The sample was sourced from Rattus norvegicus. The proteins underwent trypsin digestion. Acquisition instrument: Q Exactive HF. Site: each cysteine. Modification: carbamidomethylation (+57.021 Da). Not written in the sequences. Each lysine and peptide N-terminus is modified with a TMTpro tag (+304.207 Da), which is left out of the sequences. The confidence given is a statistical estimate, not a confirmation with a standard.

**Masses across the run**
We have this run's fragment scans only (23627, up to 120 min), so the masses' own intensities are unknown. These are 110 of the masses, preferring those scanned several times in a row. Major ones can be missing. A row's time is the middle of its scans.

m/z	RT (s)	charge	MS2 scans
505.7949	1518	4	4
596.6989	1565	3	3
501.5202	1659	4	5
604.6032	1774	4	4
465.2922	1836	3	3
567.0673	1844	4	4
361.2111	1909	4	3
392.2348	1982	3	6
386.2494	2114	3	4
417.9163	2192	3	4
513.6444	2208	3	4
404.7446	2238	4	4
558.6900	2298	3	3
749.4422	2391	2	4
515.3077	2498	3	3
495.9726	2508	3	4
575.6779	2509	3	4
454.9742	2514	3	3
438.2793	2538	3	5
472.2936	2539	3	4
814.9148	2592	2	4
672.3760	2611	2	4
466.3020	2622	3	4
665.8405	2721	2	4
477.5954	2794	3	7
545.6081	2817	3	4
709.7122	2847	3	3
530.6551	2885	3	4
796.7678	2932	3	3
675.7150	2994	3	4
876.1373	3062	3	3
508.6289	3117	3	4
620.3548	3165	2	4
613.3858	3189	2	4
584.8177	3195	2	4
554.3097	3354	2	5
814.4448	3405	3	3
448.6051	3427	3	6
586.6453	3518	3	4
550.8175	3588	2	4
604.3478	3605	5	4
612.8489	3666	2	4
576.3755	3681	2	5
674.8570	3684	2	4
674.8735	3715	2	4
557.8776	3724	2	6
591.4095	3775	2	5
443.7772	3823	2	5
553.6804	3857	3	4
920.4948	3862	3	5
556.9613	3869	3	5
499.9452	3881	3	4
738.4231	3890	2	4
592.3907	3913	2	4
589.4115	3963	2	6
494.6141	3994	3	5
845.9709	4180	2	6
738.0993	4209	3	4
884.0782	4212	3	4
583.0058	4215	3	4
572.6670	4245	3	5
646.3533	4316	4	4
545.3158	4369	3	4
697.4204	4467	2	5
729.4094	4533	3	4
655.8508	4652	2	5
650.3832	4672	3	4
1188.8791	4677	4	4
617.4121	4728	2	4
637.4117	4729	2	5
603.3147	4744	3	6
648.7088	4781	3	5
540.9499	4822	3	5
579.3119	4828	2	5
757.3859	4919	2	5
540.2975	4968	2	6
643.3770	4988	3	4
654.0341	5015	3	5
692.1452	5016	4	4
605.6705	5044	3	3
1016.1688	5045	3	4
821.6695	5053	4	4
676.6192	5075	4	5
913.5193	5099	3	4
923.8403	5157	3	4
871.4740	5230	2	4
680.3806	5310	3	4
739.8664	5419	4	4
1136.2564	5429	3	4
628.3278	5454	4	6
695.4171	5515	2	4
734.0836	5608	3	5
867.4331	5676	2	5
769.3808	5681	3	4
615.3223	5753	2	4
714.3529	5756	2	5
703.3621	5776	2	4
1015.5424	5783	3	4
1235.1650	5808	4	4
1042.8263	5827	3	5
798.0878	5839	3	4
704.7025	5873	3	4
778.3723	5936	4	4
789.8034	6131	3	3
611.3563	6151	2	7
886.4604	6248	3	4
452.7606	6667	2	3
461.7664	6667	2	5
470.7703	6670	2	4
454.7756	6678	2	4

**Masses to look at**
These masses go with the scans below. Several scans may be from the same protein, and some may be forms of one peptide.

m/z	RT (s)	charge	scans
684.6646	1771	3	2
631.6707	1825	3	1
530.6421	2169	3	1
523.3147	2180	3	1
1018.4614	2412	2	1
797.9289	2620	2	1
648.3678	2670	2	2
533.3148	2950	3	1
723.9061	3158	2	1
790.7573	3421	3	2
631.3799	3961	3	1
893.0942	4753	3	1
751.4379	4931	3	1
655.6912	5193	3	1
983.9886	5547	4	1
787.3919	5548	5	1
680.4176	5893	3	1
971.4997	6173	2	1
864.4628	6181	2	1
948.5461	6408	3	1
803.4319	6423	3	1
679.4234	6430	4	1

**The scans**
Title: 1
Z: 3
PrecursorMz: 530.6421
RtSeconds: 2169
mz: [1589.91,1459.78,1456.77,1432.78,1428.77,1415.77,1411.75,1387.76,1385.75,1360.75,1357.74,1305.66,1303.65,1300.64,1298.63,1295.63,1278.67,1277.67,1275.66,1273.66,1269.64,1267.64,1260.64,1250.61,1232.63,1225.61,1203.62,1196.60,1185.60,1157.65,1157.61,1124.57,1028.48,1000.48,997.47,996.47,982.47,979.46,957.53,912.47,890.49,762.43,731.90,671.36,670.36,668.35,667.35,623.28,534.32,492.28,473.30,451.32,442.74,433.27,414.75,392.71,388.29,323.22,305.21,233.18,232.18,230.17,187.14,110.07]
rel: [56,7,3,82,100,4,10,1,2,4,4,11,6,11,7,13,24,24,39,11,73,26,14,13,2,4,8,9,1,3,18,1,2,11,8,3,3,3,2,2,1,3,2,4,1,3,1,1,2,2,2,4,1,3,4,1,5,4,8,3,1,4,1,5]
Annotated peaks: none
Suggested sequence: unassigned

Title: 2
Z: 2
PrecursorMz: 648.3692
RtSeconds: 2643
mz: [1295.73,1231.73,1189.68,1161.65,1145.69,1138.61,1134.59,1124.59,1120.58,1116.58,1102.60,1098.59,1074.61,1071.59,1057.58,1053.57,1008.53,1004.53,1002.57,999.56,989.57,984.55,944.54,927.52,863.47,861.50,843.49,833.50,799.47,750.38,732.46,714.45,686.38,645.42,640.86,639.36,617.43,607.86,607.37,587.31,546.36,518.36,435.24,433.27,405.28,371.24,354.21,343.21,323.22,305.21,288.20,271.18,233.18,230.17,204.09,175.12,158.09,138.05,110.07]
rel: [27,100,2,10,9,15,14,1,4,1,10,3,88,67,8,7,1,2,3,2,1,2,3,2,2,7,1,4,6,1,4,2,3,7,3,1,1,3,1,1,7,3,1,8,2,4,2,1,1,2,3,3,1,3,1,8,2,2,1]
Annotated peaks: {"y1 +R": 175.12, "y2 +L": 288.20, "y3 +M(+15.99)": 435.24, "y6 +VSE": 750.38, "y7 +I": 863.47, "b1 +Q": 433.27, "b2 +I": 546.36, "b3 +V": 645.42, "b4 +S": 732.46, "b5 +E": 861.50, "b6 +M(+15.99)": 1008.53, "y1-NH3": 158.09, "y2-NH3": 271.18, "y3-CH4SO": 371.24, "y5-CH4SO": 587.31, "y6-CH4SO": 686.38, "y7-CH4SO": 799.47, "b4-H2O": 714.45, "b5-H2O": 843.49, "b6-CH4SO": 944.54, "a1": 405.28, "a2": 518.36, "a3": 617.43, "a5": 833.50, "precursor-H2O^2": 639.36, "precursor": 1295.73, "intact tag": 305.21}
Suggested sequence: QIVSEM(+15.99)LR
Posterior probability: 0.90
Source protein: AP-2 complex subunit alpha (Ap2a1, A0A8I6A4J2)

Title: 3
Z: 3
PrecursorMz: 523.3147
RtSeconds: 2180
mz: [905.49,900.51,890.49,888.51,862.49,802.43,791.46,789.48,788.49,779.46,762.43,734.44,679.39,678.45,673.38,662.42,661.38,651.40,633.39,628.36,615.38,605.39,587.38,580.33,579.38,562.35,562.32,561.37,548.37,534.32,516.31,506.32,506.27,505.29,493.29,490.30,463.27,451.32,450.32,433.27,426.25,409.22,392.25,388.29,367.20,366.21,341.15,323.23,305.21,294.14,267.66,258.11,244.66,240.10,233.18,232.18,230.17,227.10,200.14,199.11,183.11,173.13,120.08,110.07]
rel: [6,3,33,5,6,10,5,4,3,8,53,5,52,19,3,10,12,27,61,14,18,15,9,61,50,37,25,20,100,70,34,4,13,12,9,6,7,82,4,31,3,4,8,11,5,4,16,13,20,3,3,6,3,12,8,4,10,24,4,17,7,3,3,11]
Annotated peaks: {"y1 +K": 451.32, "y2 +Q": 579.38, "y3 +V": 678.45, "b1 +Q": 433.27, "b2 +T": 534.32, "b3 +V": 633.39, "b4 +E": 762.43, "b5 +Q": 890.49, "y2-H2O": 561.37, "y2-NH3": 562.35, "y4-H2O": 788.49, "y4-NH3": 789.48, "b2-H2O": 516.31, "b3-H2O": 615.38, "a2": 506.32, "a3": 605.39, "a4": 734.44, "a5": 862.49, "int EQ-H2O": 240.10, "int EQ": 258.11, "intact tag": 305.21}
Suggested sequence: QTVEQVQK
Posterior probability: 0.99
Source protein: PHD finger protein 24 (Phf24, A0A8I6GMB9)

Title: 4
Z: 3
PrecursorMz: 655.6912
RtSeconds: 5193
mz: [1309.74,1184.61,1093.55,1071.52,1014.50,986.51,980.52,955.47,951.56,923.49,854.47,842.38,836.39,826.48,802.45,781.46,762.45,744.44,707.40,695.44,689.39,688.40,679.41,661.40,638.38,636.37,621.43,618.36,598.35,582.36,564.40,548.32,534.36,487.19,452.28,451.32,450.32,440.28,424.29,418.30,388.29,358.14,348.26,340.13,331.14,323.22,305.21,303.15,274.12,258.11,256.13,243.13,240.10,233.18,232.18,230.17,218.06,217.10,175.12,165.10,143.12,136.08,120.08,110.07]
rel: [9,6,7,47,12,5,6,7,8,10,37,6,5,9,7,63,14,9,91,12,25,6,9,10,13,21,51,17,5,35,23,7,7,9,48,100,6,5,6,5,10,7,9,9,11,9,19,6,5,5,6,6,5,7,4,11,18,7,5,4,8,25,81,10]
Annotated peaks: {"y1 +K": 451.32, "y2 +L": 564.40, "y3 +G": 621.43, "y4 +C": 781.46, "y6 +GI": 951.56, "b1 +F": 452.28, "b3 +PS": 636.37, "b4 +A": 707.40, "b5 +F": 854.47, "b6 +C": 1014.50, "b7 +G": 1071.52, "b8 +I": 1184.61, "b3-H2O": 618.36, "b4-H2O": 689.39, "a1": 424.29, "a4": 679.41, "a5": 826.48, "a6": 986.51, "int CG": 218.06, "int PSA": 256.13, "int CGI": 331.14, "immonium F": 120.08, "intact tag": 305.21}
Suggested sequence: FPSAFCGICGLK
Posterior probability: 0.99
Source protein: Fatty-acid amide hydrolase 1 (Faah, P97612)

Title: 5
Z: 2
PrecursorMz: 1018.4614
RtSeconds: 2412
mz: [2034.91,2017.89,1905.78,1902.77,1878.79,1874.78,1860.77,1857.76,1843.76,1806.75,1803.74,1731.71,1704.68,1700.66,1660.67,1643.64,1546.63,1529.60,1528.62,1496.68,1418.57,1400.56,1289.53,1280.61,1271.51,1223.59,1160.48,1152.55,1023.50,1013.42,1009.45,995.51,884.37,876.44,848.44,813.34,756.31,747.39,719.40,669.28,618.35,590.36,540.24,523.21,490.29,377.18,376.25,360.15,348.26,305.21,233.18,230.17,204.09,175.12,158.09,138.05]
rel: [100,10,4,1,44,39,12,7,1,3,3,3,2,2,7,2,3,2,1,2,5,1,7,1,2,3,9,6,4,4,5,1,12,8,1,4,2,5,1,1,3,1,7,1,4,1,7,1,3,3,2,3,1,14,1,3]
Annotated peaks: {"y1 +R": 175.12, "y3 +SD": 377.18, "y4 +Y": 540.24, "y5 +E": 669.28, "y6 +S": 756.31, "y7 +G": 813.34, "y8 +A": 884.37, "y9 +E": 1013.42, "y10 +F": 1160.48, "y11 +E": 1289.53, "y12 +E": 1418.57, "y13 +Q": 1546.63, "y14 +N": 1660.67, "b1 +A": 376.25, "b2 +N": 490.29, "b3 +Q": 618.35, "b4 +E": 747.39, "b5 +E": 876.44, "b6 +F": 1023.50, "b7 +E": 1152.55, "b8 +A": 1223.59, "b9 +G": 1280.61, "b11 +SE": 1496.68, "y1-NH3": 158.09, "y3-NH3": 360.15, "y4-NH3": 523.21, "y11-H2O": 1271.51, "y12-H2O": 1400.56, "y13-H2O": 1528.62, "y13-NH3": 1529.60, "y14-NH3": 1643.64, "a1": 348.26, "a3": 590.36, "a4": 719.40, "a5": 848.44, "a6": 995.51, "precursor-H2O^2": 1009.45, "intact tag": 305.21}
Suggested sequence: ANQEEFEAGSEYSDR
Posterior probability: 0.99
Source protein: Immunoglobulin superfamily containing leucine-rich repeat protein 2 (Islr2, M0R4G0)

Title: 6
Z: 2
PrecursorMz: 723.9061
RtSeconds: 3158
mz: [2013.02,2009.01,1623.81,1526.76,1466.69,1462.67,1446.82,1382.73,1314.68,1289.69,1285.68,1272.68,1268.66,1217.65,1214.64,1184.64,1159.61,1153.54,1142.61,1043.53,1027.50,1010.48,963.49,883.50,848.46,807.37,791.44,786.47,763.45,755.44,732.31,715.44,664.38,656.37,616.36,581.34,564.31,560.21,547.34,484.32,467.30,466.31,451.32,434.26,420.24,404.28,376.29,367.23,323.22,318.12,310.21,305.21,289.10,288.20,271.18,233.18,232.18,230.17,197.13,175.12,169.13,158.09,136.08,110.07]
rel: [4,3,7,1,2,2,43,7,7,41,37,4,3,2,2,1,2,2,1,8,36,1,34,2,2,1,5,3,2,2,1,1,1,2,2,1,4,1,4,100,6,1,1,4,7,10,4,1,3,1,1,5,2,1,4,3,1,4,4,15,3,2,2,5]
Annotated peaks: {"y1 +R": 175.12, "y2 +L": 288.20, "y4 +PV": 484.32, "y6 +GD": 656.37, "y7 +V": 755.44, "y8 +Q": 883.50, "y9 +C": 1043.53, "b1 +V": 404.28, "b2 +C": 564.31, "b4 +QV": 791.44, "b5 +G": 848.46, "b6 +D": 963.49, "b8 +PV": 1159.61, "y1-NH3": 158.09, "y2-NH3": 271.18, "y4-H2O": 466.31, "y4-NH3": 467.30, "y5-H2O": 581.34, "a1": 376.29, "a3": 664.38, "a4": 763.45, "int PV-CO": 169.13, "int PV": 197.13, "int CQ": 289.10, "int PVL": 310.21, "intact tag": 305.21}
Suggested sequence: VCQVGDPVLR
Posterior probability: 0.99
Source protein: Peptide deformylase (Pdf, F1LVY9)
Another precursor seems to contribute: DPVVAYYCR (2+, m/z 723.87): b3 616.36, b4 715.44, y5 732.31, b5 786.47, y8 1027.50

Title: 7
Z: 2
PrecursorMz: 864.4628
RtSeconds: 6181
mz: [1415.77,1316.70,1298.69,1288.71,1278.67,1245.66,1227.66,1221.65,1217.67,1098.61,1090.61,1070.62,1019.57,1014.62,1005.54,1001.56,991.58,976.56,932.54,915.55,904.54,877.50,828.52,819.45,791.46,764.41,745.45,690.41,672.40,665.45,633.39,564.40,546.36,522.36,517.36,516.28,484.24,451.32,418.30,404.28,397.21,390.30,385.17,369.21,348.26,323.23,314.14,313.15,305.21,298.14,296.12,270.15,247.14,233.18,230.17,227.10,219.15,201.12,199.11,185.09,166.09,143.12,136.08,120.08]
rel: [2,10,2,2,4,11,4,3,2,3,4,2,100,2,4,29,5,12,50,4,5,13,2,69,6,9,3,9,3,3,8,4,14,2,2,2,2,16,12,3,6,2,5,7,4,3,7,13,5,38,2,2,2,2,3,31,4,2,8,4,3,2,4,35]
Annotated peaks: {"y1 +F": 166.09, "y2 +F": 313.15, "b1 +L": 418.30, "b2 +Q": 546.36, "b3 +S": 633.39, "b4 +G": 690.41, "b5 +E": 819.45, "b6 +L": 932.54, "b7 +S": 1019.57, "b9 +PE": 1245.66, "b10 +A": 1316.70, "b11 +V": 1415.77, "b4-H2O": 672.40, "b7-H2O": 1001.56, "b8-H2O": 1098.61, "b9-H2O": 1227.66, "b10-H2O": 1298.69, "a1": 390.30, "a5": 791.46, "a6": 904.54, "a7": 991.58, "a9": 1217.67, "a10": 1288.71, "int SP": 185.09, "int PE-CO": 199.11, "int LS": 201.12, "int VF-CO": 219.15, "int PE": 227.10, "int VF": 247.14, "int SPE-H2O": 296.12, "int PEA": 298.14, "int SPE": 314.14, "int SPEA": 385.17, "int PEAV": 397.21, "immonium F": 120.08, "intact tag": 305.21}
Suggested sequence: LQSGELSPEAVFF
Posterior probability: 0.99
Source protein: Fatty-acid amide hydrolase 1 (Faah, P97612)

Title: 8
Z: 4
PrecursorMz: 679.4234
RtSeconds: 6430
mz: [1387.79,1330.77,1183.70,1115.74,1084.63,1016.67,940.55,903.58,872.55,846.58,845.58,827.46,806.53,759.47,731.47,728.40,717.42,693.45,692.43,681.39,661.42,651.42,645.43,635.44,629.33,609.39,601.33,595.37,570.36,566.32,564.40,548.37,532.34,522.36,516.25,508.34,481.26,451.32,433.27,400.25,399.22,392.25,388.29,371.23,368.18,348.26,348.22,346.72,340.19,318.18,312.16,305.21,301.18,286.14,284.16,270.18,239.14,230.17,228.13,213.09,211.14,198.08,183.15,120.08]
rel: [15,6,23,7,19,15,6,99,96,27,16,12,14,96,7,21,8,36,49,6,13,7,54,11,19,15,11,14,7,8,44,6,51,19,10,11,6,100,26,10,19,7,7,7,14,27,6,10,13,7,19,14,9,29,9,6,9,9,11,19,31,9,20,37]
Annotated peaks: {"y1 +K": 451.32, "y2 +L": 564.40, "y3 +E": 693.45, "y4 +L": 806.53, "y5 +P": 903.58, "y6 +L": 1016.67, "y7 +V": 1115.74, "b1 +Q": 433.27, "b2 +V": 532.34, "b3 +L": 645.43, "b4 +N": 759.47, "b5 +L": 872.55, "b7 +PD": 1084.63, "b8 +V": 1183.70, "b9 +F": 1330.77, "b10 +G": 1387.79, "a4": 731.47, "int LP-CO": 183.15, "int LP": 211.14, "int PD": 213.09, "int LN": 228.13, "int GLV": 270.18, "int PDV": 312.16, "int FGL": 318.18, "int PLE": 340.19, "int PDVFG": 516.25, "int PDVFGL": 629.33, "immonium F": 120.08, "intact tag": 305.21}
Suggested sequence: QVLNLPDVFGLVVLPLELK
Posterior probability: 0.99
Source protein: F-box only protein 7 (Fbxo7, Q68FS3)

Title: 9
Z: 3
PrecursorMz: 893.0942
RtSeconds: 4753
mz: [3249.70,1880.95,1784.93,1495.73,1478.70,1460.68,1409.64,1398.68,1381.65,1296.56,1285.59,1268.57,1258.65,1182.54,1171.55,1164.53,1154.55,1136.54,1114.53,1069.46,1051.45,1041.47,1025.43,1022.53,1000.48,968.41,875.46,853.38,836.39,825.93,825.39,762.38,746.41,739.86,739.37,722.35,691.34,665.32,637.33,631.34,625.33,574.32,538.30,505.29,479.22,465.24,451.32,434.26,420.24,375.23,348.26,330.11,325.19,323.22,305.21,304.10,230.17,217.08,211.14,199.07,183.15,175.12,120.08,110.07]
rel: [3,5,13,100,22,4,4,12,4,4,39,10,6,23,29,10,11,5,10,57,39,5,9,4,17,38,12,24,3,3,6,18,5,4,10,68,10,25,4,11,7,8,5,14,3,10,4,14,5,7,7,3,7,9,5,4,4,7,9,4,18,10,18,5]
Annotated peaks: {"y1 +R": 175.12, "y3 +SL": 375.23, "y4 +Y": 538.30, "y5 +S": 625.33, "y6 +N": 739.37, "y8 +FN": 1000.48, "y9 +N": 1114.53, "y10 +G": 1171.55, "y11 +N": 1285.59, "y12 +L": 1398.68, "y13 +P": 1495.73, "b1 +E": 434.26, "b2 +A": 505.29, "b3 +C": 665.32, "b4 +G": 722.35, "b5 +M": 853.38, "b6 +D": 968.41, "b7 +T": 1069.46, "b8 +L": 1182.54, "y7-NH3": 836.39, "y11-NH3": 1268.57, "y12-NH3": 1381.65, "y13-NH3": 1478.70, "y13-NH3^2": 739.86, "b7-H2O": 1051.45, "b8-H2O": 1164.53, "a3": 637.33, "a5": 825.39, "a7": 1041.47, "a8": 1154.55, "int LP-CO": 183.15, "int DT-H2O": 199.07, "int LP": 211.14, "int DT": 217.08, "int GMD": 304.10, "int PLN": 325.19, "immonium F": 120.08, "intact tag": 305.21}
Suggested sequence: EACGMDTLPLNGNFNNSYSLR
Posterior probability: 0.99
Source protein: Adhesion G protein-coupled receptor L1 (Adgrl1, O88917)

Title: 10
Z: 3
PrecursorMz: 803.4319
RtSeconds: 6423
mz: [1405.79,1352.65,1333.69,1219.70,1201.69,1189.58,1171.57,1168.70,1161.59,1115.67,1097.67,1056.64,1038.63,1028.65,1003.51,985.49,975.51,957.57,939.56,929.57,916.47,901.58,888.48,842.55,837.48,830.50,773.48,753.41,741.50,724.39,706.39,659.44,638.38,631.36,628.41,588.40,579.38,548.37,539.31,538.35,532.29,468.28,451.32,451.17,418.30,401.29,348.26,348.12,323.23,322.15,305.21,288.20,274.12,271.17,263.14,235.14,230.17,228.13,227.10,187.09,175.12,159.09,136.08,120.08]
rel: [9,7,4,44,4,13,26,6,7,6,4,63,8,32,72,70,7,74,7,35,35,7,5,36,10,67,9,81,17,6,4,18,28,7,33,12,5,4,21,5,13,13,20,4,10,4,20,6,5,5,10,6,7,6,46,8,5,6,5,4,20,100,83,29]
Annotated peaks: {"y1 +R": 175.12, "y2 +I": 288.20, "y3 +L": 401.29, "y5 +LN": 628.41, "y6 +I": 741.50, "y7 +T": 842.55, "y8 +D": 957.57, "y9 +V": 1056.64, "y10 +Y": 1219.70, "y11 +W": 1405.79, "b1 +Y": 468.28, "b2 +A": 539.31, "b3 +V": 638.38, "b4 +D": 753.41, "b5 +Y": 916.47, "b6 +S": 1003.51, "b7 +W": 1189.58, "b8 +Y": 1352.65, "y8-H2O": 939.56, "y9-H2O": 1038.63, "y10-H2O": 1201.69, "b6-H2O": 985.49, "b7-H2O": 1171.57, "a5": 888.48, "a6": 975.51, "a7": 1161.59, "int LN": 228.13, "int YV-CO": 235.14, "int YV": 263.14, "int SW": 274.12, "immonium Y": 136.08, "immonium W": 159.09, "intact tag": 305.21}
Suggested sequence: YAVDYSWYVDTILNLIR
Posterior probability: 0.99
Source protein: AP-2 complex subunit alpha (Ap2a1, A0A8I6A4J2)

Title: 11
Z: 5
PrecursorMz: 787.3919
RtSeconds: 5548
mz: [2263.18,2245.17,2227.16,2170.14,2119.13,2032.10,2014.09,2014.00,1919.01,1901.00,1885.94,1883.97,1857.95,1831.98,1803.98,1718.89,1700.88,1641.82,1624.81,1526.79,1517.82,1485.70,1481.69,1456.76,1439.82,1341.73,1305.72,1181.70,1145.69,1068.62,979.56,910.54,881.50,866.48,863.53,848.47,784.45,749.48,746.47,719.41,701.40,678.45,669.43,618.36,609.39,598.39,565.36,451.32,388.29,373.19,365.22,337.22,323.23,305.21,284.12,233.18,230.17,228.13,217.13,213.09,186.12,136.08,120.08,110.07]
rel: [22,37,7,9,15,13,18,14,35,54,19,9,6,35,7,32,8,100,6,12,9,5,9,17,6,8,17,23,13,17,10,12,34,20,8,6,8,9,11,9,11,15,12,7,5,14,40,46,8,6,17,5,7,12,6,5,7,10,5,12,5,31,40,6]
Annotated peaks: {"y1 +K": 451.32, "y2 +F": 598.39, "y3 +A": 669.43, "y4 +D": 784.45, "y5 +P": 881.50, "b4": 1068.62, "b5 +I": 1181.70, "b6 +C": 1341.73, "b7 +D": 1456.76, "y10-H2O": 1526.79, "y11-NH3": 1641.82, "b9-H2O": 1624.81, "int ADP": 284.12, "int PFQ": 373.19, "immonium F": 120.08, "immonium Y": 136.08, "intact tag": 305.21}
Suggested sequence: TDDKICDADPFQMENVQCYLPDAFK
Posterior probability: 0.90
Source protein: Adhesion G protein-coupled receptor L1 (Adgrl1, O88917)

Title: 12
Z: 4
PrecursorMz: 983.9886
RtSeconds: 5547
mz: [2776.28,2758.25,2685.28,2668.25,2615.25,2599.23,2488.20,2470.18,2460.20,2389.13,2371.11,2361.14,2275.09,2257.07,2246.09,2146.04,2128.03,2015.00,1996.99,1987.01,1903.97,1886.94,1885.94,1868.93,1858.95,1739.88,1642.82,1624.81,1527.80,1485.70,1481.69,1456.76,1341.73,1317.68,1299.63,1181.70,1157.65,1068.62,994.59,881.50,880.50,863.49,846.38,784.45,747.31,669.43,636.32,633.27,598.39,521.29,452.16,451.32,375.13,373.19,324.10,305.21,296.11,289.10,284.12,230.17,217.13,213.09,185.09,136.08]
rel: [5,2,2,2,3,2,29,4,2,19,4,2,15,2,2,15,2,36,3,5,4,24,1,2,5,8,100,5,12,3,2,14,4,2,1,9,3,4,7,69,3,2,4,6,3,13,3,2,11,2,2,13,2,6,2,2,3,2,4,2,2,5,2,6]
The same neutral mass as scan 11, at another charge and at about the same time. Recurring here: scan 11's b5, b6, b7, y1, y2, y3, y4 and y5.
Annotated peaks: {"y1 +K": 451.32, "y2 +F": 598.39, "y3 +A": 669.43, "y4 +D": 784.45, "y5 +P": 881.50, "y6 +L": 994.59, "y7 +Y": 1157.65, "y8 +C": 1317.68, "b2 +TD": 521.29, "b3 +D": 636.32, "b4 +K": 1068.62, "b5 +I": 1181.70, "b6 +C": 1341.73, "b7 +D": 1456.76, "b8 +A": 1527.80, "b9 +D": 1642.82, "b10 +P": 1739.88, "b11 +F": 1886.94, "b12 +Q": 2015.00, "b13 +M": 2146.04, "b14 +E": 2275.09, "b15 +N": 2389.13, "b16 +V": 2488.20, "b18 +QC": 2776.28, "y5-H2O": 863.49, "b9-H2O": 1624.81, "b11-H2O": 1868.93, "b12-H2O": 1996.99, "b13-H2O": 2128.03, "b14-H2O": 2257.07, "b15-H2O": 2371.11, "b16-H2O": 2470.18, "b17-NH3": 2599.23, "b17-H2O^2": 1299.63, "b18-H2O": 2758.25, "a11": 1858.95, "a12": 1987.01, "a15": 2361.14, "a16": 2460.20, "int DP-CO": 185.09, "int DP": 213.09, "int ADP": 284.12, "int QC": 289.10, "int CY-CO": 296.11, "int CY": 324.10, "int PFQ": 373.19, "int MEN": 375.13, "int QCY": 452.16, "int PFQME": 633.27, "int PFQMEN": 747.31, "immonium Y": 136.08, "intact tag": 305.21}
Suggested sequence: TDDKICDADPFQMENVQCYLPDAFK
Posterior probability: 0.99
Source protein: Adhesion G protein-coupled receptor L1 (Adgrl1, O88917)

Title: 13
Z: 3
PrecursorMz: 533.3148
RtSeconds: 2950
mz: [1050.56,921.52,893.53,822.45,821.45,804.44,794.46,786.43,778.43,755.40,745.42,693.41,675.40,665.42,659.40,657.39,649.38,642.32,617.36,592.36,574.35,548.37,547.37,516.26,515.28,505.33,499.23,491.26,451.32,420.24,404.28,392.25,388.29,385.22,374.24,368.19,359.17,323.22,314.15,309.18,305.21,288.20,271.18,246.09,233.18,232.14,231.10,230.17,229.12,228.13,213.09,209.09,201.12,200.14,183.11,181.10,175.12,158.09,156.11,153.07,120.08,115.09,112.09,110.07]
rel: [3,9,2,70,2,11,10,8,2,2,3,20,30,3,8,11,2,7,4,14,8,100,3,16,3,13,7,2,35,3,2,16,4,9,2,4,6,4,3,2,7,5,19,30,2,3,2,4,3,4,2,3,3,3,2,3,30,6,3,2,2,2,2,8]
Annotated peaks: {"y1 +K": 451.32, "y2 +P": 548.37, "b1 +S": 392.25, "b2 +L": 505.33, "b3 +S": 592.36, "b4 +T": 693.41, "b5 +E": 822.45, "b6 +V": 921.52, "b7 +E": 1050.56, "y3-H2O": 659.40, "b3-H2O": 574.35, "b4-H2O": 675.40, "b5-H2O": 804.44, "a4": 665.42, "a5": 794.46, "a6": 893.53, "int LS-H2O": 183.11, "int LS": 201.12, "int TE-H2O": 213.09, "int EV": 229.12, "int TE": 231.10, "intact tag": 305.21}
Suggested sequence: SLSTEVEPK
Posterior probability: 0.99
Source protein: Testis expressed 2 (Tex2, G3V9L1)

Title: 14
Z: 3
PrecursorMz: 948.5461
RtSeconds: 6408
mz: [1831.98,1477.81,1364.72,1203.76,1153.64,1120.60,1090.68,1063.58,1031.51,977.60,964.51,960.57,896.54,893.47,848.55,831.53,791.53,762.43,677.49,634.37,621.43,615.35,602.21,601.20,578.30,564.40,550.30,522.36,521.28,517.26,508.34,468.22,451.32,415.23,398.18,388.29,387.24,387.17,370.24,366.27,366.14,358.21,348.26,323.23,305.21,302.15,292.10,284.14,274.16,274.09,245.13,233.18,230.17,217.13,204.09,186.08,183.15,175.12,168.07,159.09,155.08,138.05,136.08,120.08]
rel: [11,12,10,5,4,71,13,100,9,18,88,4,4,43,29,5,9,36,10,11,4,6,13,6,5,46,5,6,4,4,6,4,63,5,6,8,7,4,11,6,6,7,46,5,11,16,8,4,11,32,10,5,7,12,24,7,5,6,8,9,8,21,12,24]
Annotated peaks: {"y1 +K": 451.32, "y2 +L": 564.40, "y3 +L": 677.49, "y4 +N": 791.53, "y5 +G": 848.55, "y6 +E": 977.60, "y7 +L": 1090.68, "y8 +I": 1203.76, "b3 +ESI": 634.37, "b4 +Q": 762.43, "b5 +M": 893.47, "b6 +A": 964.51, "b7 +V": 1063.58, "b8 +G": 1120.60, "b10 +PF": 1364.72, "b11 +L": 1477.81, "y5-NH3": 831.53, "y6-NH3": 960.57, "int GP": 155.08, "int PF-CO": 217.13, "int PF": 245.13, "int GPF": 302.15, "int PFL": 358.21, "int GPFL": 415.23, "immonium F": 120.08, "immonium Y": 136.08, "intact tag": 305.21}
Suggested sequence: ESIQMAVGPFLYILEGNLLK
Posterior probability: 0.99
Source protein: Lysophosphatidic acid phosphatase type 6 (Acp6, F6Q1U6)

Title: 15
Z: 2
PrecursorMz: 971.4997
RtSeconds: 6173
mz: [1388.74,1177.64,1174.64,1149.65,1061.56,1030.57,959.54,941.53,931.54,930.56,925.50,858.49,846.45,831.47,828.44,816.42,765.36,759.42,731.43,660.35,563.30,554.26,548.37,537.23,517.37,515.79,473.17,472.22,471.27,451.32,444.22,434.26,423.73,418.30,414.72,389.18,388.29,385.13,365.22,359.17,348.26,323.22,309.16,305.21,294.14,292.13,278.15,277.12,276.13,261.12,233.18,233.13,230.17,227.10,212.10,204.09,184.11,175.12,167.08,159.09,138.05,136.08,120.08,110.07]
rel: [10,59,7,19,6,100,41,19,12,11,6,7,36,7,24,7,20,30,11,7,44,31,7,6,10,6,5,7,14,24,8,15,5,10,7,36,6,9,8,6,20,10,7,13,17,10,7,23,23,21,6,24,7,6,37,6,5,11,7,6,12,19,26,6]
Annotated peaks: {"y2 +QF": 294.14, "y4 +PY": 554.26, "y6 +PN": 765.36, "b1 +E": 434.26, "b2 +E": 563.30, "b3 +P": 660.35, "b4 +V": 759.42, "b5 +S": 846.45, "b6 +L": 959.54, "b7 +A": 1030.57, "b8 +F": 1177.64, "b10 +PN": 1388.74, "y2-H2O": 276.13, "y2-NH3": 277.12, "y4-NH3": 537.23, "b5-H2O": 828.44, "b6-H2O": 941.53, "a4": 731.43, "a6": 931.54, "a8": 1149.65, "int PN-CO": 184.11, "int PN": 212.10, "int EP": 227.10, "int PY-CO": 233.13, "int PY": 261.12, "int YQ": 292.13, "int PNP": 309.16, "int FPN": 359.17, "int PYQ": 389.18, "int PNPY": 472.22, "immonium F": 120.08, "immonium Y": 136.08, "intact tag": 305.21}
Suggested sequence: EEPVSLAFPNPYQF
Posterior probability: 0.99
Source protein: Adhesion G protein-coupled receptor L1 (Adgrl1, O88917)

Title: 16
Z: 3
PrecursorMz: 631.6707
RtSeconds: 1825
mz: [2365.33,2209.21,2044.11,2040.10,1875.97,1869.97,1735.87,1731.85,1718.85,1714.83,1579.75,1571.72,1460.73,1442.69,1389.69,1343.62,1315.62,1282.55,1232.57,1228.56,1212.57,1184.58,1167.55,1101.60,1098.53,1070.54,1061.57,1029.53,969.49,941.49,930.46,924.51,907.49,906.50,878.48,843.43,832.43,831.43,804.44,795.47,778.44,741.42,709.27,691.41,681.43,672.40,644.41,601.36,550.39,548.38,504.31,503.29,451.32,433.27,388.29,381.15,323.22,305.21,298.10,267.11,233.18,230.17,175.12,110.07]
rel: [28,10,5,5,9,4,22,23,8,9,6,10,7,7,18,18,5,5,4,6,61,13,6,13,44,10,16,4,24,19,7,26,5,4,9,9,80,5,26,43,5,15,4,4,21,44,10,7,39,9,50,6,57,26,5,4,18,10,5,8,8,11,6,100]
Annotated peaks: {"y1 +K": 451.32, "y2 +V": 550.39, "y3 +M": 681.43, "y4 +N": 795.47, "y5 +E": 924.51, "y6 +H": 1061.57, "y9 +PAC": 1389.69, "y10 +A": 1460.73, "b1 +Q": 433.27, "b2 +A": 504.31, "b3 +P": 601.36, "b4 +A": 672.40, "b5 +C": 832.43, "b6 +H": 969.49, "b7 +E": 1098.53, "b8 +N": 1212.57, "b9 +M": 1343.62, "b10 +V": 1442.69, "y4-NH3": 778.44, "y5-H2O": 906.50, "y5-NH3": 907.49, "a4": 644.41, "a5": 804.44, "a6": 941.49, "a7": 1070.54, "a8": 1184.58, "a9": 1315.62, "int HE": 267.11, "int CH": 298.10, "int HEN": 381.15, "int PACHEN": 709.27, "immonium H": 110.07, "intact tag": 305.21}
Suggested sequence: QAPACHENMVK
Posterior probability: 0.99
Source protein: AP-2 complex subunit alpha (Ap2a1, A0A8I6A4J2)

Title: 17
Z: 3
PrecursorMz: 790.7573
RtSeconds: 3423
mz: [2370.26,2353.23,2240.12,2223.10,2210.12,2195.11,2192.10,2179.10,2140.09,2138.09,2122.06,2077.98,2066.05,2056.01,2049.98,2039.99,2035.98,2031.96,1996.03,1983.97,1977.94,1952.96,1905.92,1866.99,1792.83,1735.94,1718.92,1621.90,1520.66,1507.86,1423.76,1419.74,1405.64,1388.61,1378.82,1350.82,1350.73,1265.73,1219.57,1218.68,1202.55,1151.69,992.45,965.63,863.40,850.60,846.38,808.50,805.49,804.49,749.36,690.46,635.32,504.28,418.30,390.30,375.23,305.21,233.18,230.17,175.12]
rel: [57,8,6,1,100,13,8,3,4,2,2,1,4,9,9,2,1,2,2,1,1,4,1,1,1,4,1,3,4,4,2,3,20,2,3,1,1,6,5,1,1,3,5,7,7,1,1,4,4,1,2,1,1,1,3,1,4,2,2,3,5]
Annotated peaks: {"y1 +R": 175.12, "y3 +SL": 375.23, "y4 +E": 504.28, "y5 +M": 635.32, "y6 +N": 749.36, "y7 +N": 863.40, "y8 +E": 992.45, "y10 +NL": 1219.57, "y12 +GE": 1405.64, "y13 +D": 1520.66, "y14 +K": 1952.96, "b1 +L": 418.30, "b2 +K": 850.60, "b3 +D": 965.63, "b5 +GE": 1151.69, "b6 +N": 1265.73, "b7 +L": 1378.82, "b8 +E": 1507.86, "b9 +N": 1621.90, "b10 +N": 1735.94, "b11 +M": 1866.99, "b12 +E": 1996.03, "y7-NH3": 846.38, "y10-NH3": 1202.55, "y12-NH3": 1388.61, "b10-NH3": 1718.92, "b13-NH3": 2066.05, "a1": 390.30, "a7": 1350.82, "precursor": 2370.26, "intact tag": 305.21}
Suggested sequence: LKDGENLENNMESLR
Posterior probability: 0.99
Source protein: Ras GTPase-activating protein 3 (Rasa3, Q9QYJ2)

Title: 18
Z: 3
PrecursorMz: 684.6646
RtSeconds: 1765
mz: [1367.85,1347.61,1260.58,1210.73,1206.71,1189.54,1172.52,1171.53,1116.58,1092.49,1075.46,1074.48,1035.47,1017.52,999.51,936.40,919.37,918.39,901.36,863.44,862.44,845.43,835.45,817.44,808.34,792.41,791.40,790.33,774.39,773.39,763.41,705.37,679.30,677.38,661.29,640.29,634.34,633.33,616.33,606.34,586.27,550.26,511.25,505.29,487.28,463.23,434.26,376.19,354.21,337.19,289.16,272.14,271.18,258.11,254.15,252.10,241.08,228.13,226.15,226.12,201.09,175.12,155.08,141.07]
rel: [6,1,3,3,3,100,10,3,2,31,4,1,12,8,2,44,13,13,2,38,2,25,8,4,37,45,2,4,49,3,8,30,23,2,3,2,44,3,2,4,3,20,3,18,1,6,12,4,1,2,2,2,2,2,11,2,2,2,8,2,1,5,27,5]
Annotated peaks: {"y1 +R": 175.12, "y2 +N": 289.16, "y3 +S": 376.19, "y4 +S": 463.23, "y5 +S": 550.26, "y6 +E": 679.30, "y7 +E": 808.34, "y8 +Q": 936.40, "y9 +V": 1035.47, "y10 +G": 1092.49, "y11 +P": 1189.54, "y12 +A": 1260.58, "y13 +S": 1347.61, "b1 +E": 434.26, "b2 +A": 505.29, "b3 +E": 634.34, "b4 +A": 705.37, "b5 +S": 792.41, "b6 +A": 863.44, "b8 +PG": 1017.52, "b9 +V": 1116.58, "y2-NH3": 272.14, "y6-H2O": 661.29, "y7-H2O": 790.33, "y8-H2O": 918.39, "y8-NH3": 919.37, "y10-H2O": 1074.48, "y10-NH3": 1075.46, "y11-H2O": 1171.53, "y11-NH3": 1172.52, "y11-H2O^2": 586.27, "b2-H2O": 487.28, "b3-H2O": 616.33, "b5-H2O": 774.39, "b6-H2O": 845.43, "b8-H2O": 999.51, "a3": 606.34, "a4": 677.38, "a6": 835.45, "int PG": 155.08, "int AE": 201.09, "int APG": 226.12, "int VQ": 228.13, "int PGV": 254.15, "int QE": 258.11, "int PGVQE": 511.25, "int PGVQEE": 640.29}
Suggested sequence: EAEASAPGVQEESSSNR
Posterior probability: 0.99
Source protein: PHD finger protein 24 (Phf24, A0A8I6GMB9)

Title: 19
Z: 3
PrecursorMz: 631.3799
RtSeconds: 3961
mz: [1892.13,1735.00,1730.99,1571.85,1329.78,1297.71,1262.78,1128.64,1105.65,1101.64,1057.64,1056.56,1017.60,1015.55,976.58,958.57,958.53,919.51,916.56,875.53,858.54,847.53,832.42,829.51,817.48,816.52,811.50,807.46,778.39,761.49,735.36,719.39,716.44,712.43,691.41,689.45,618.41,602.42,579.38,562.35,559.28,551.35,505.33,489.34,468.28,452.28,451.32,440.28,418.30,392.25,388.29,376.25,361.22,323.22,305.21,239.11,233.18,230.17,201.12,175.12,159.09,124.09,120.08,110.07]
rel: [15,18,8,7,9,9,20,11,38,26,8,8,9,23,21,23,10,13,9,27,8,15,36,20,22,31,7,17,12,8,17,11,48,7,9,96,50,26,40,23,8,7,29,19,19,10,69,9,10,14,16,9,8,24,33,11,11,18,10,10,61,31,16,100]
Annotated peaks: {"y1 +K": 451.32, "y2 +Q": 579.38, "y3 +H": 716.44, "y4 +T": 817.48, "y5 +V": 916.56, "y6 +T": 1017.60, "b1 +S": 392.25, "b2 +I": 505.33, "b3 +L": 618.41, "b4 +A": 689.45, "b5 +W": 875.53, "b6 +T": 976.58, "y2-NH3": 562.35, "b6-H2O": 958.57, "b7-H2O": 1057.64, "precursor": 1892.13, "int TV": 201.12, "int TH": 239.11, "immonium H": 110.07, "immonium W": 159.09, "intact tag": 305.21}
Suggested sequence: SILAWTVTHQK
Posterior probability: 0.99
Source protein: Alpha-galactosidase (Gla, A0ABK0LNX9)

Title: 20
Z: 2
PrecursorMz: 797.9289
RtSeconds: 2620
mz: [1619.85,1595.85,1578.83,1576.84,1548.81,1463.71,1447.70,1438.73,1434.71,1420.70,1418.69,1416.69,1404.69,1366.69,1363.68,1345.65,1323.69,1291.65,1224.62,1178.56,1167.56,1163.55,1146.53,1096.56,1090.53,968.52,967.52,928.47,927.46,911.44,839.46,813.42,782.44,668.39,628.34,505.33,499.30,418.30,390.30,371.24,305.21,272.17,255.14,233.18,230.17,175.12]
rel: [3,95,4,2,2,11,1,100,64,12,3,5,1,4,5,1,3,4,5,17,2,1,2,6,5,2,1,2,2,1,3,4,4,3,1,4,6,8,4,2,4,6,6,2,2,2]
Annotated peaks: {"y1 +R": 175.12, "y2 +P": 272.17, "y3 +V": 371.24, "y4 +Q": 499.30, "y5 +E": 628.34, "y7 +GQ": 813.42, "y8 +N": 927.46, "y9 +Y": 1090.53, "b1 +L": 418.30, "b2 +S": 505.33, "b3 +Y": 668.39, "b4 +N": 782.44, "b5 +G": 839.46, "b6 +Q": 967.52, "b7 +E": 1096.56, "b8 +Q": 1224.62, "b9 +V": 1323.69, "y2-NH3": 255.14, "a1": 390.30, "intact tag": 305.21}
Suggested sequence: LSYNGQEQVPR
Posterior probability: 0.99
Source protein: Lysophosphatidic acid phosphatase type 6 (Acp6, F6Q1U6)

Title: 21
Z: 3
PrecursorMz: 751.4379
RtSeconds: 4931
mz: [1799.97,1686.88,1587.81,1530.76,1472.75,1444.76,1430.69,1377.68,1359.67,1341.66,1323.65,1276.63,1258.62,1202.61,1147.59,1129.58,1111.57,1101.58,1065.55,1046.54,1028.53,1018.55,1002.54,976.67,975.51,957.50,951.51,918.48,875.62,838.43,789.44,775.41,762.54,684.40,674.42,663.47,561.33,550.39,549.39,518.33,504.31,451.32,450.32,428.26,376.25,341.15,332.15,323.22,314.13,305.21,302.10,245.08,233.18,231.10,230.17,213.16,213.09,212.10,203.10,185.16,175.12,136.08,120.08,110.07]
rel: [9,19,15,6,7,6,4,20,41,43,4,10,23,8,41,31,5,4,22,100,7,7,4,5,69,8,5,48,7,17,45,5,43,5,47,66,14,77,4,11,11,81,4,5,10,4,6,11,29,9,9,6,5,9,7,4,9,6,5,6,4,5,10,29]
Annotated peaks: {"y1 +K": 451.32, "y2 +V": 550.39, "y3 +L": 663.47, "y4 +V": 762.54, "y5 +L": 875.62, "y6 +T": 976.67, "b1 +A": 376.25, "b2 +Q": 504.31, "b3 +G": 561.33, "b4 +L": 674.42, "b5 +D": 789.44, "b6 +E": 918.48, "b7 +G": 975.51, "b8 +A": 1046.54, "b9 +T": 1147.59, "b10 +E": 1276.63, "b11 +T": 1377.68, "b7-H2O": 957.50, "b8-H2O": 1028.53, "b9-H2O": 1129.58, "b10-H2O": 1258.62, "b11-H2O": 1359.67, "b12-H2O": 1472.75, "a8": 1018.55, "int LV-CO": 185.16, "int TE-CO": 203.10, "int TE-H2O": 213.09, "int LV": 213.16, "int TE": 231.10, "int DE": 245.08, "int DEG": 302.10, "int TET-H2O": 314.13, "int TET": 332.15, "intact tag": 305.21}
Suggested sequence: AQGLDEGATETLVLVK
Posterior probability: 0.99
Source protein: Inactive tyrosine-protein kinase 7 (Ptk7, A0A8I6ALM9)

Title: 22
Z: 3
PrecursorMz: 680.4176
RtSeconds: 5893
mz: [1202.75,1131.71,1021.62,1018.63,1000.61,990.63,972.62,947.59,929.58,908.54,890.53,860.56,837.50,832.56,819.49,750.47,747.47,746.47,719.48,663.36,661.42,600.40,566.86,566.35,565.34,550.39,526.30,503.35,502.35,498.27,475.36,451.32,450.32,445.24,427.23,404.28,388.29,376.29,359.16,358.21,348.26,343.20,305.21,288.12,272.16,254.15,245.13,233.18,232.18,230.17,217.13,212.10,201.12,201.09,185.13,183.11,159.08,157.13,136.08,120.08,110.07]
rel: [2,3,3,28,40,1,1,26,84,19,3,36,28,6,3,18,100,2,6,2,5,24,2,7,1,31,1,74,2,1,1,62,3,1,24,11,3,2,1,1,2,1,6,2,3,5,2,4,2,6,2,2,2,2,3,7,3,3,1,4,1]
Annotated peaks: {"y1 +K": 451.32, "y2 +V": 550.39, "y4 +AE": 750.47, "y5 +S": 837.50, "y6 +A": 908.54, "y7 +I": 1021.62, "b1 +V": 404.28, "b2 +V": 503.35, "b3 +P": 600.40, "b4 +F": 747.47, "b5 +I": 860.56, "b6 +S": 947.59, "b7 +A": 1018.63, "b8 +I": 1131.71, "b9 +A": 1202.75, "y3-H2O": 661.42, "y5-H2O": 819.49, "y6-H2O": 890.53, "b6-H2O": 929.58, "b7-H2O": 1000.61, "a1": 376.29, "a2": 475.36, "a4": 719.48, "a5": 832.56, "a7": 990.63, "int AI-CO": 157.13, "int SA": 159.08, "int IS-H2O": 183.11, "int AI": 185.13, "int AE": 201.09, "int IS": 201.12, "int PF-CO": 217.13, "int PF": 245.13, "int ISA-H2O": 254.15, "int ISA": 272.16, "int SAE": 288.12, "int SAIA": 343.20, "int PFI": 358.21, "int ASAE": 359.16, "int PFIS": 445.24, "immonium F": 120.08, "intact tag": 305.21}
Suggested sequence: VVPFISAIASAEVK
Posterior probability: 0.99
Source protein: Ras GTPase-activating protein 3 (Rasa3, Q9QYJ2)

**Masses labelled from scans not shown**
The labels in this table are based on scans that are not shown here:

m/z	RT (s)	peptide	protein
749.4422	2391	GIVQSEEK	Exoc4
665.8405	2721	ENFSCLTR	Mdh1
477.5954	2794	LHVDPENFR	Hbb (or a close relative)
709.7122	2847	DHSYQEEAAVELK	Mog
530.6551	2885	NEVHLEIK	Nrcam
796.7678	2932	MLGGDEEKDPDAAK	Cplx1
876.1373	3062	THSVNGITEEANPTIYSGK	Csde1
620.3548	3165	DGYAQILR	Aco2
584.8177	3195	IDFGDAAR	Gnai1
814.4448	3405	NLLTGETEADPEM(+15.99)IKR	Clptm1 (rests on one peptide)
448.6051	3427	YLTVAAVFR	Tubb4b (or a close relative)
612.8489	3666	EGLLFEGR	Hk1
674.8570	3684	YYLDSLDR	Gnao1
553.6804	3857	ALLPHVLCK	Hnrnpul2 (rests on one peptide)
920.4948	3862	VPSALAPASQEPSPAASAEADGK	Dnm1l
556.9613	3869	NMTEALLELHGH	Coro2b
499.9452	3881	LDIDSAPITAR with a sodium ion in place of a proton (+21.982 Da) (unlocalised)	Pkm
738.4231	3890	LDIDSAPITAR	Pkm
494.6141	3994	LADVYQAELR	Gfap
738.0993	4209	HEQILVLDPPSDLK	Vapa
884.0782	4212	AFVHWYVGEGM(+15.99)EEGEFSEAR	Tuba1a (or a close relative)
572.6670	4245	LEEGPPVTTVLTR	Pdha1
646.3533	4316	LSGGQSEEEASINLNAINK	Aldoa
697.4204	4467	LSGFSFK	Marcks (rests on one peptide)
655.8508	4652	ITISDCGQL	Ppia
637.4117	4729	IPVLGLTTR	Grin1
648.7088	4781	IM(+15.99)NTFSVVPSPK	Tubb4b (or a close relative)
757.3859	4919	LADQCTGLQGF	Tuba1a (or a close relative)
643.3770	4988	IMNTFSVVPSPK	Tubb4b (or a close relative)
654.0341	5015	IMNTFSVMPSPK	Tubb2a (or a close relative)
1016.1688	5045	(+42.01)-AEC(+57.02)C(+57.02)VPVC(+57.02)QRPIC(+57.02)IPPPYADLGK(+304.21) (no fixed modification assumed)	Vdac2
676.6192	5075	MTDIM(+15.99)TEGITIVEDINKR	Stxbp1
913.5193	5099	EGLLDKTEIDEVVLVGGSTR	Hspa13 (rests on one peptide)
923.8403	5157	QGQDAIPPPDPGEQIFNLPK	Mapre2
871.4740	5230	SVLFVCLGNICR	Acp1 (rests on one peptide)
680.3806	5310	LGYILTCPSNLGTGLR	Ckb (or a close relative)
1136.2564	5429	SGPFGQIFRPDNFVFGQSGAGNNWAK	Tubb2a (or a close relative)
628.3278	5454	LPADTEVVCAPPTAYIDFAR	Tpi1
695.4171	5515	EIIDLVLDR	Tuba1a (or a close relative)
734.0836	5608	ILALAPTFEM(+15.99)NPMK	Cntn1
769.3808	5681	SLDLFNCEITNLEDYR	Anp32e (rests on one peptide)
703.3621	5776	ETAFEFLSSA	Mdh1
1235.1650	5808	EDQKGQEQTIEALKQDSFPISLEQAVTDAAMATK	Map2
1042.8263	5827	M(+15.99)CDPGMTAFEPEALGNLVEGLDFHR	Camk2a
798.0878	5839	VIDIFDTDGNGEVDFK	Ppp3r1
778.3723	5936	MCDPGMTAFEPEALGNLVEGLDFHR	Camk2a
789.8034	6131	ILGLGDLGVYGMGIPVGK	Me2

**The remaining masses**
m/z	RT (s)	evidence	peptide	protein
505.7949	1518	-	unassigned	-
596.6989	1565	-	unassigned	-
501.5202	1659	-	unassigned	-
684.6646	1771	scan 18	EAEASAPGVQEESSSNR	Phf24
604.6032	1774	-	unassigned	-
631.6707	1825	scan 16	QAPACHENMVK	Ap2a1
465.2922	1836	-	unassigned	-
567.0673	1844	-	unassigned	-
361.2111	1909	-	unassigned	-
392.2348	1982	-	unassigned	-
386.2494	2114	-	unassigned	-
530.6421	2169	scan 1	unassigned	-
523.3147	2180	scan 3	QTVEQVQK	Phf24
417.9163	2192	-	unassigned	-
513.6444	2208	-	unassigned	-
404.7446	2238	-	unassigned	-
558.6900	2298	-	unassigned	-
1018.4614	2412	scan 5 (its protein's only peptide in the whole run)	ANQEEFEAGSEYSDR	Islr2 (rests on one peptide)
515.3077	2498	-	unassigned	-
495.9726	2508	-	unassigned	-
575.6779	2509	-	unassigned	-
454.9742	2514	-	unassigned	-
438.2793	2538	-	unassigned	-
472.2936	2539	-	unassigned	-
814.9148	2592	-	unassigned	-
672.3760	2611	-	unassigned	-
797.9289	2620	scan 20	LSYNGQEQVPR	Acp6
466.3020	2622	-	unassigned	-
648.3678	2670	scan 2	QIVSEM(+15.99)LR	Ap2a1
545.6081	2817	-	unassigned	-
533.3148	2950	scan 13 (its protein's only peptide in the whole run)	SLSTEVEPK	Tex2 (rests on one peptide)
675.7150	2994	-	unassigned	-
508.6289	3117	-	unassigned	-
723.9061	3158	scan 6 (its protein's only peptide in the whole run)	VCQVGDPVLR	Pdf (rests on one peptide)
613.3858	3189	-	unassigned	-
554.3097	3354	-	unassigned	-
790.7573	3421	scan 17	LKDGENLENNMESLR	Rasa3
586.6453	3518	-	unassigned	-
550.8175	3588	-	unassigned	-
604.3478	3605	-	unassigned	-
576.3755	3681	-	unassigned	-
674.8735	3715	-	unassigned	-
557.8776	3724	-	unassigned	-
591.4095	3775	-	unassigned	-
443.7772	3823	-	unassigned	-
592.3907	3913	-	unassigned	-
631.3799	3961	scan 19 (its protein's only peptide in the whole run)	SILAWTVTHQK	Gla (rests on one peptide)
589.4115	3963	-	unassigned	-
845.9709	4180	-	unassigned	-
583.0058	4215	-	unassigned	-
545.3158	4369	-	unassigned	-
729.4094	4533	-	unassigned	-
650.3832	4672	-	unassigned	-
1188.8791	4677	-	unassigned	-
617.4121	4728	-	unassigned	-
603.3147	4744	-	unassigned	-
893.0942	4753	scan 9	EACGMDTLPLNGNFNNSYSLR	Adgrl1
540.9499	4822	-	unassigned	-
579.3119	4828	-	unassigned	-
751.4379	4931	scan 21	AQGLDEGATETLVLVK	Ptk7
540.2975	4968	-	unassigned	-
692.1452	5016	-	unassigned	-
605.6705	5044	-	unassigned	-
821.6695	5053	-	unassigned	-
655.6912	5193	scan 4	FPSAFCGICGLK	Faah
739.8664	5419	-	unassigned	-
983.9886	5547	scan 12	TDDKICDADPFQMENVQCYLPDAFK	Adgrl1
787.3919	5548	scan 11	TDDKICDADPFQMENVQCYLPDAFK	Adgrl1
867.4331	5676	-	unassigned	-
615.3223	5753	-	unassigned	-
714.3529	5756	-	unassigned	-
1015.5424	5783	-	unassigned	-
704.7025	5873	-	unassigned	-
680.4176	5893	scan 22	VVPFISAIASAEVK	Rasa3
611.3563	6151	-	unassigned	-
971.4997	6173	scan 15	EEPVSLAFPNPYQF	Adgrl1
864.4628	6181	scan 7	LQSGELSPEAVFF	Faah
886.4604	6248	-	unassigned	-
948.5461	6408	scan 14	ESIQMAVGPFLYILEGNLLK	Acp6
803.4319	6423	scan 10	YAVDYSWYVDTILNLIR	Ap2a1
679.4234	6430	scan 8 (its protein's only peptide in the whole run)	QVLNLPDVFGLVVLPLELK	Fbxo7 (rests on one peptide)
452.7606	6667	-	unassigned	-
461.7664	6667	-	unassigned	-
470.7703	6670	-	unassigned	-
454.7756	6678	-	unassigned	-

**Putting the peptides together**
- Scans 2, 10 and 16: 3 peptides of AP-2 complex subunit alpha (Ap2a1, A0A8I6A4J2). These scans cover residues 439-446, 470-486 and 523-533 of its 1017 residues.
- Scans 3 and 18: 2 peptides of PHD finger protein 24 (Phf24, A0A8I6GMB9). These scans cover residues 9-16 and 60-76 of its 400 residues.
- Scans 4 and 7: 2 peptides of Fatty-acid amide hydrolase 1 (Faah, P97612). These scans cover residues 86-98 and 244-255 of its 579 residues.
- Scans 9, 11, 12 and 15: 3 peptides of Adhesion G protein-coupled receptor L1 (Adgrl1, O88917). These scans cover residues 66-90, 355-368 and 1278-1298 of its 1515 residues.
- Scans 14 and 20: 2 peptides of Lysophosphatidic acid phosphatase type 6 (Acp6, F6Q1U6). These scans cover residues 282-301 and 363-373 of its 413 residues.
- Scans 17 and 22: 2 peptides of Ras GTPase-activating protein 3 (Rasa3, Q9QYJ2). These scans cover residues 348-361 and 417-431 of its 834 residues.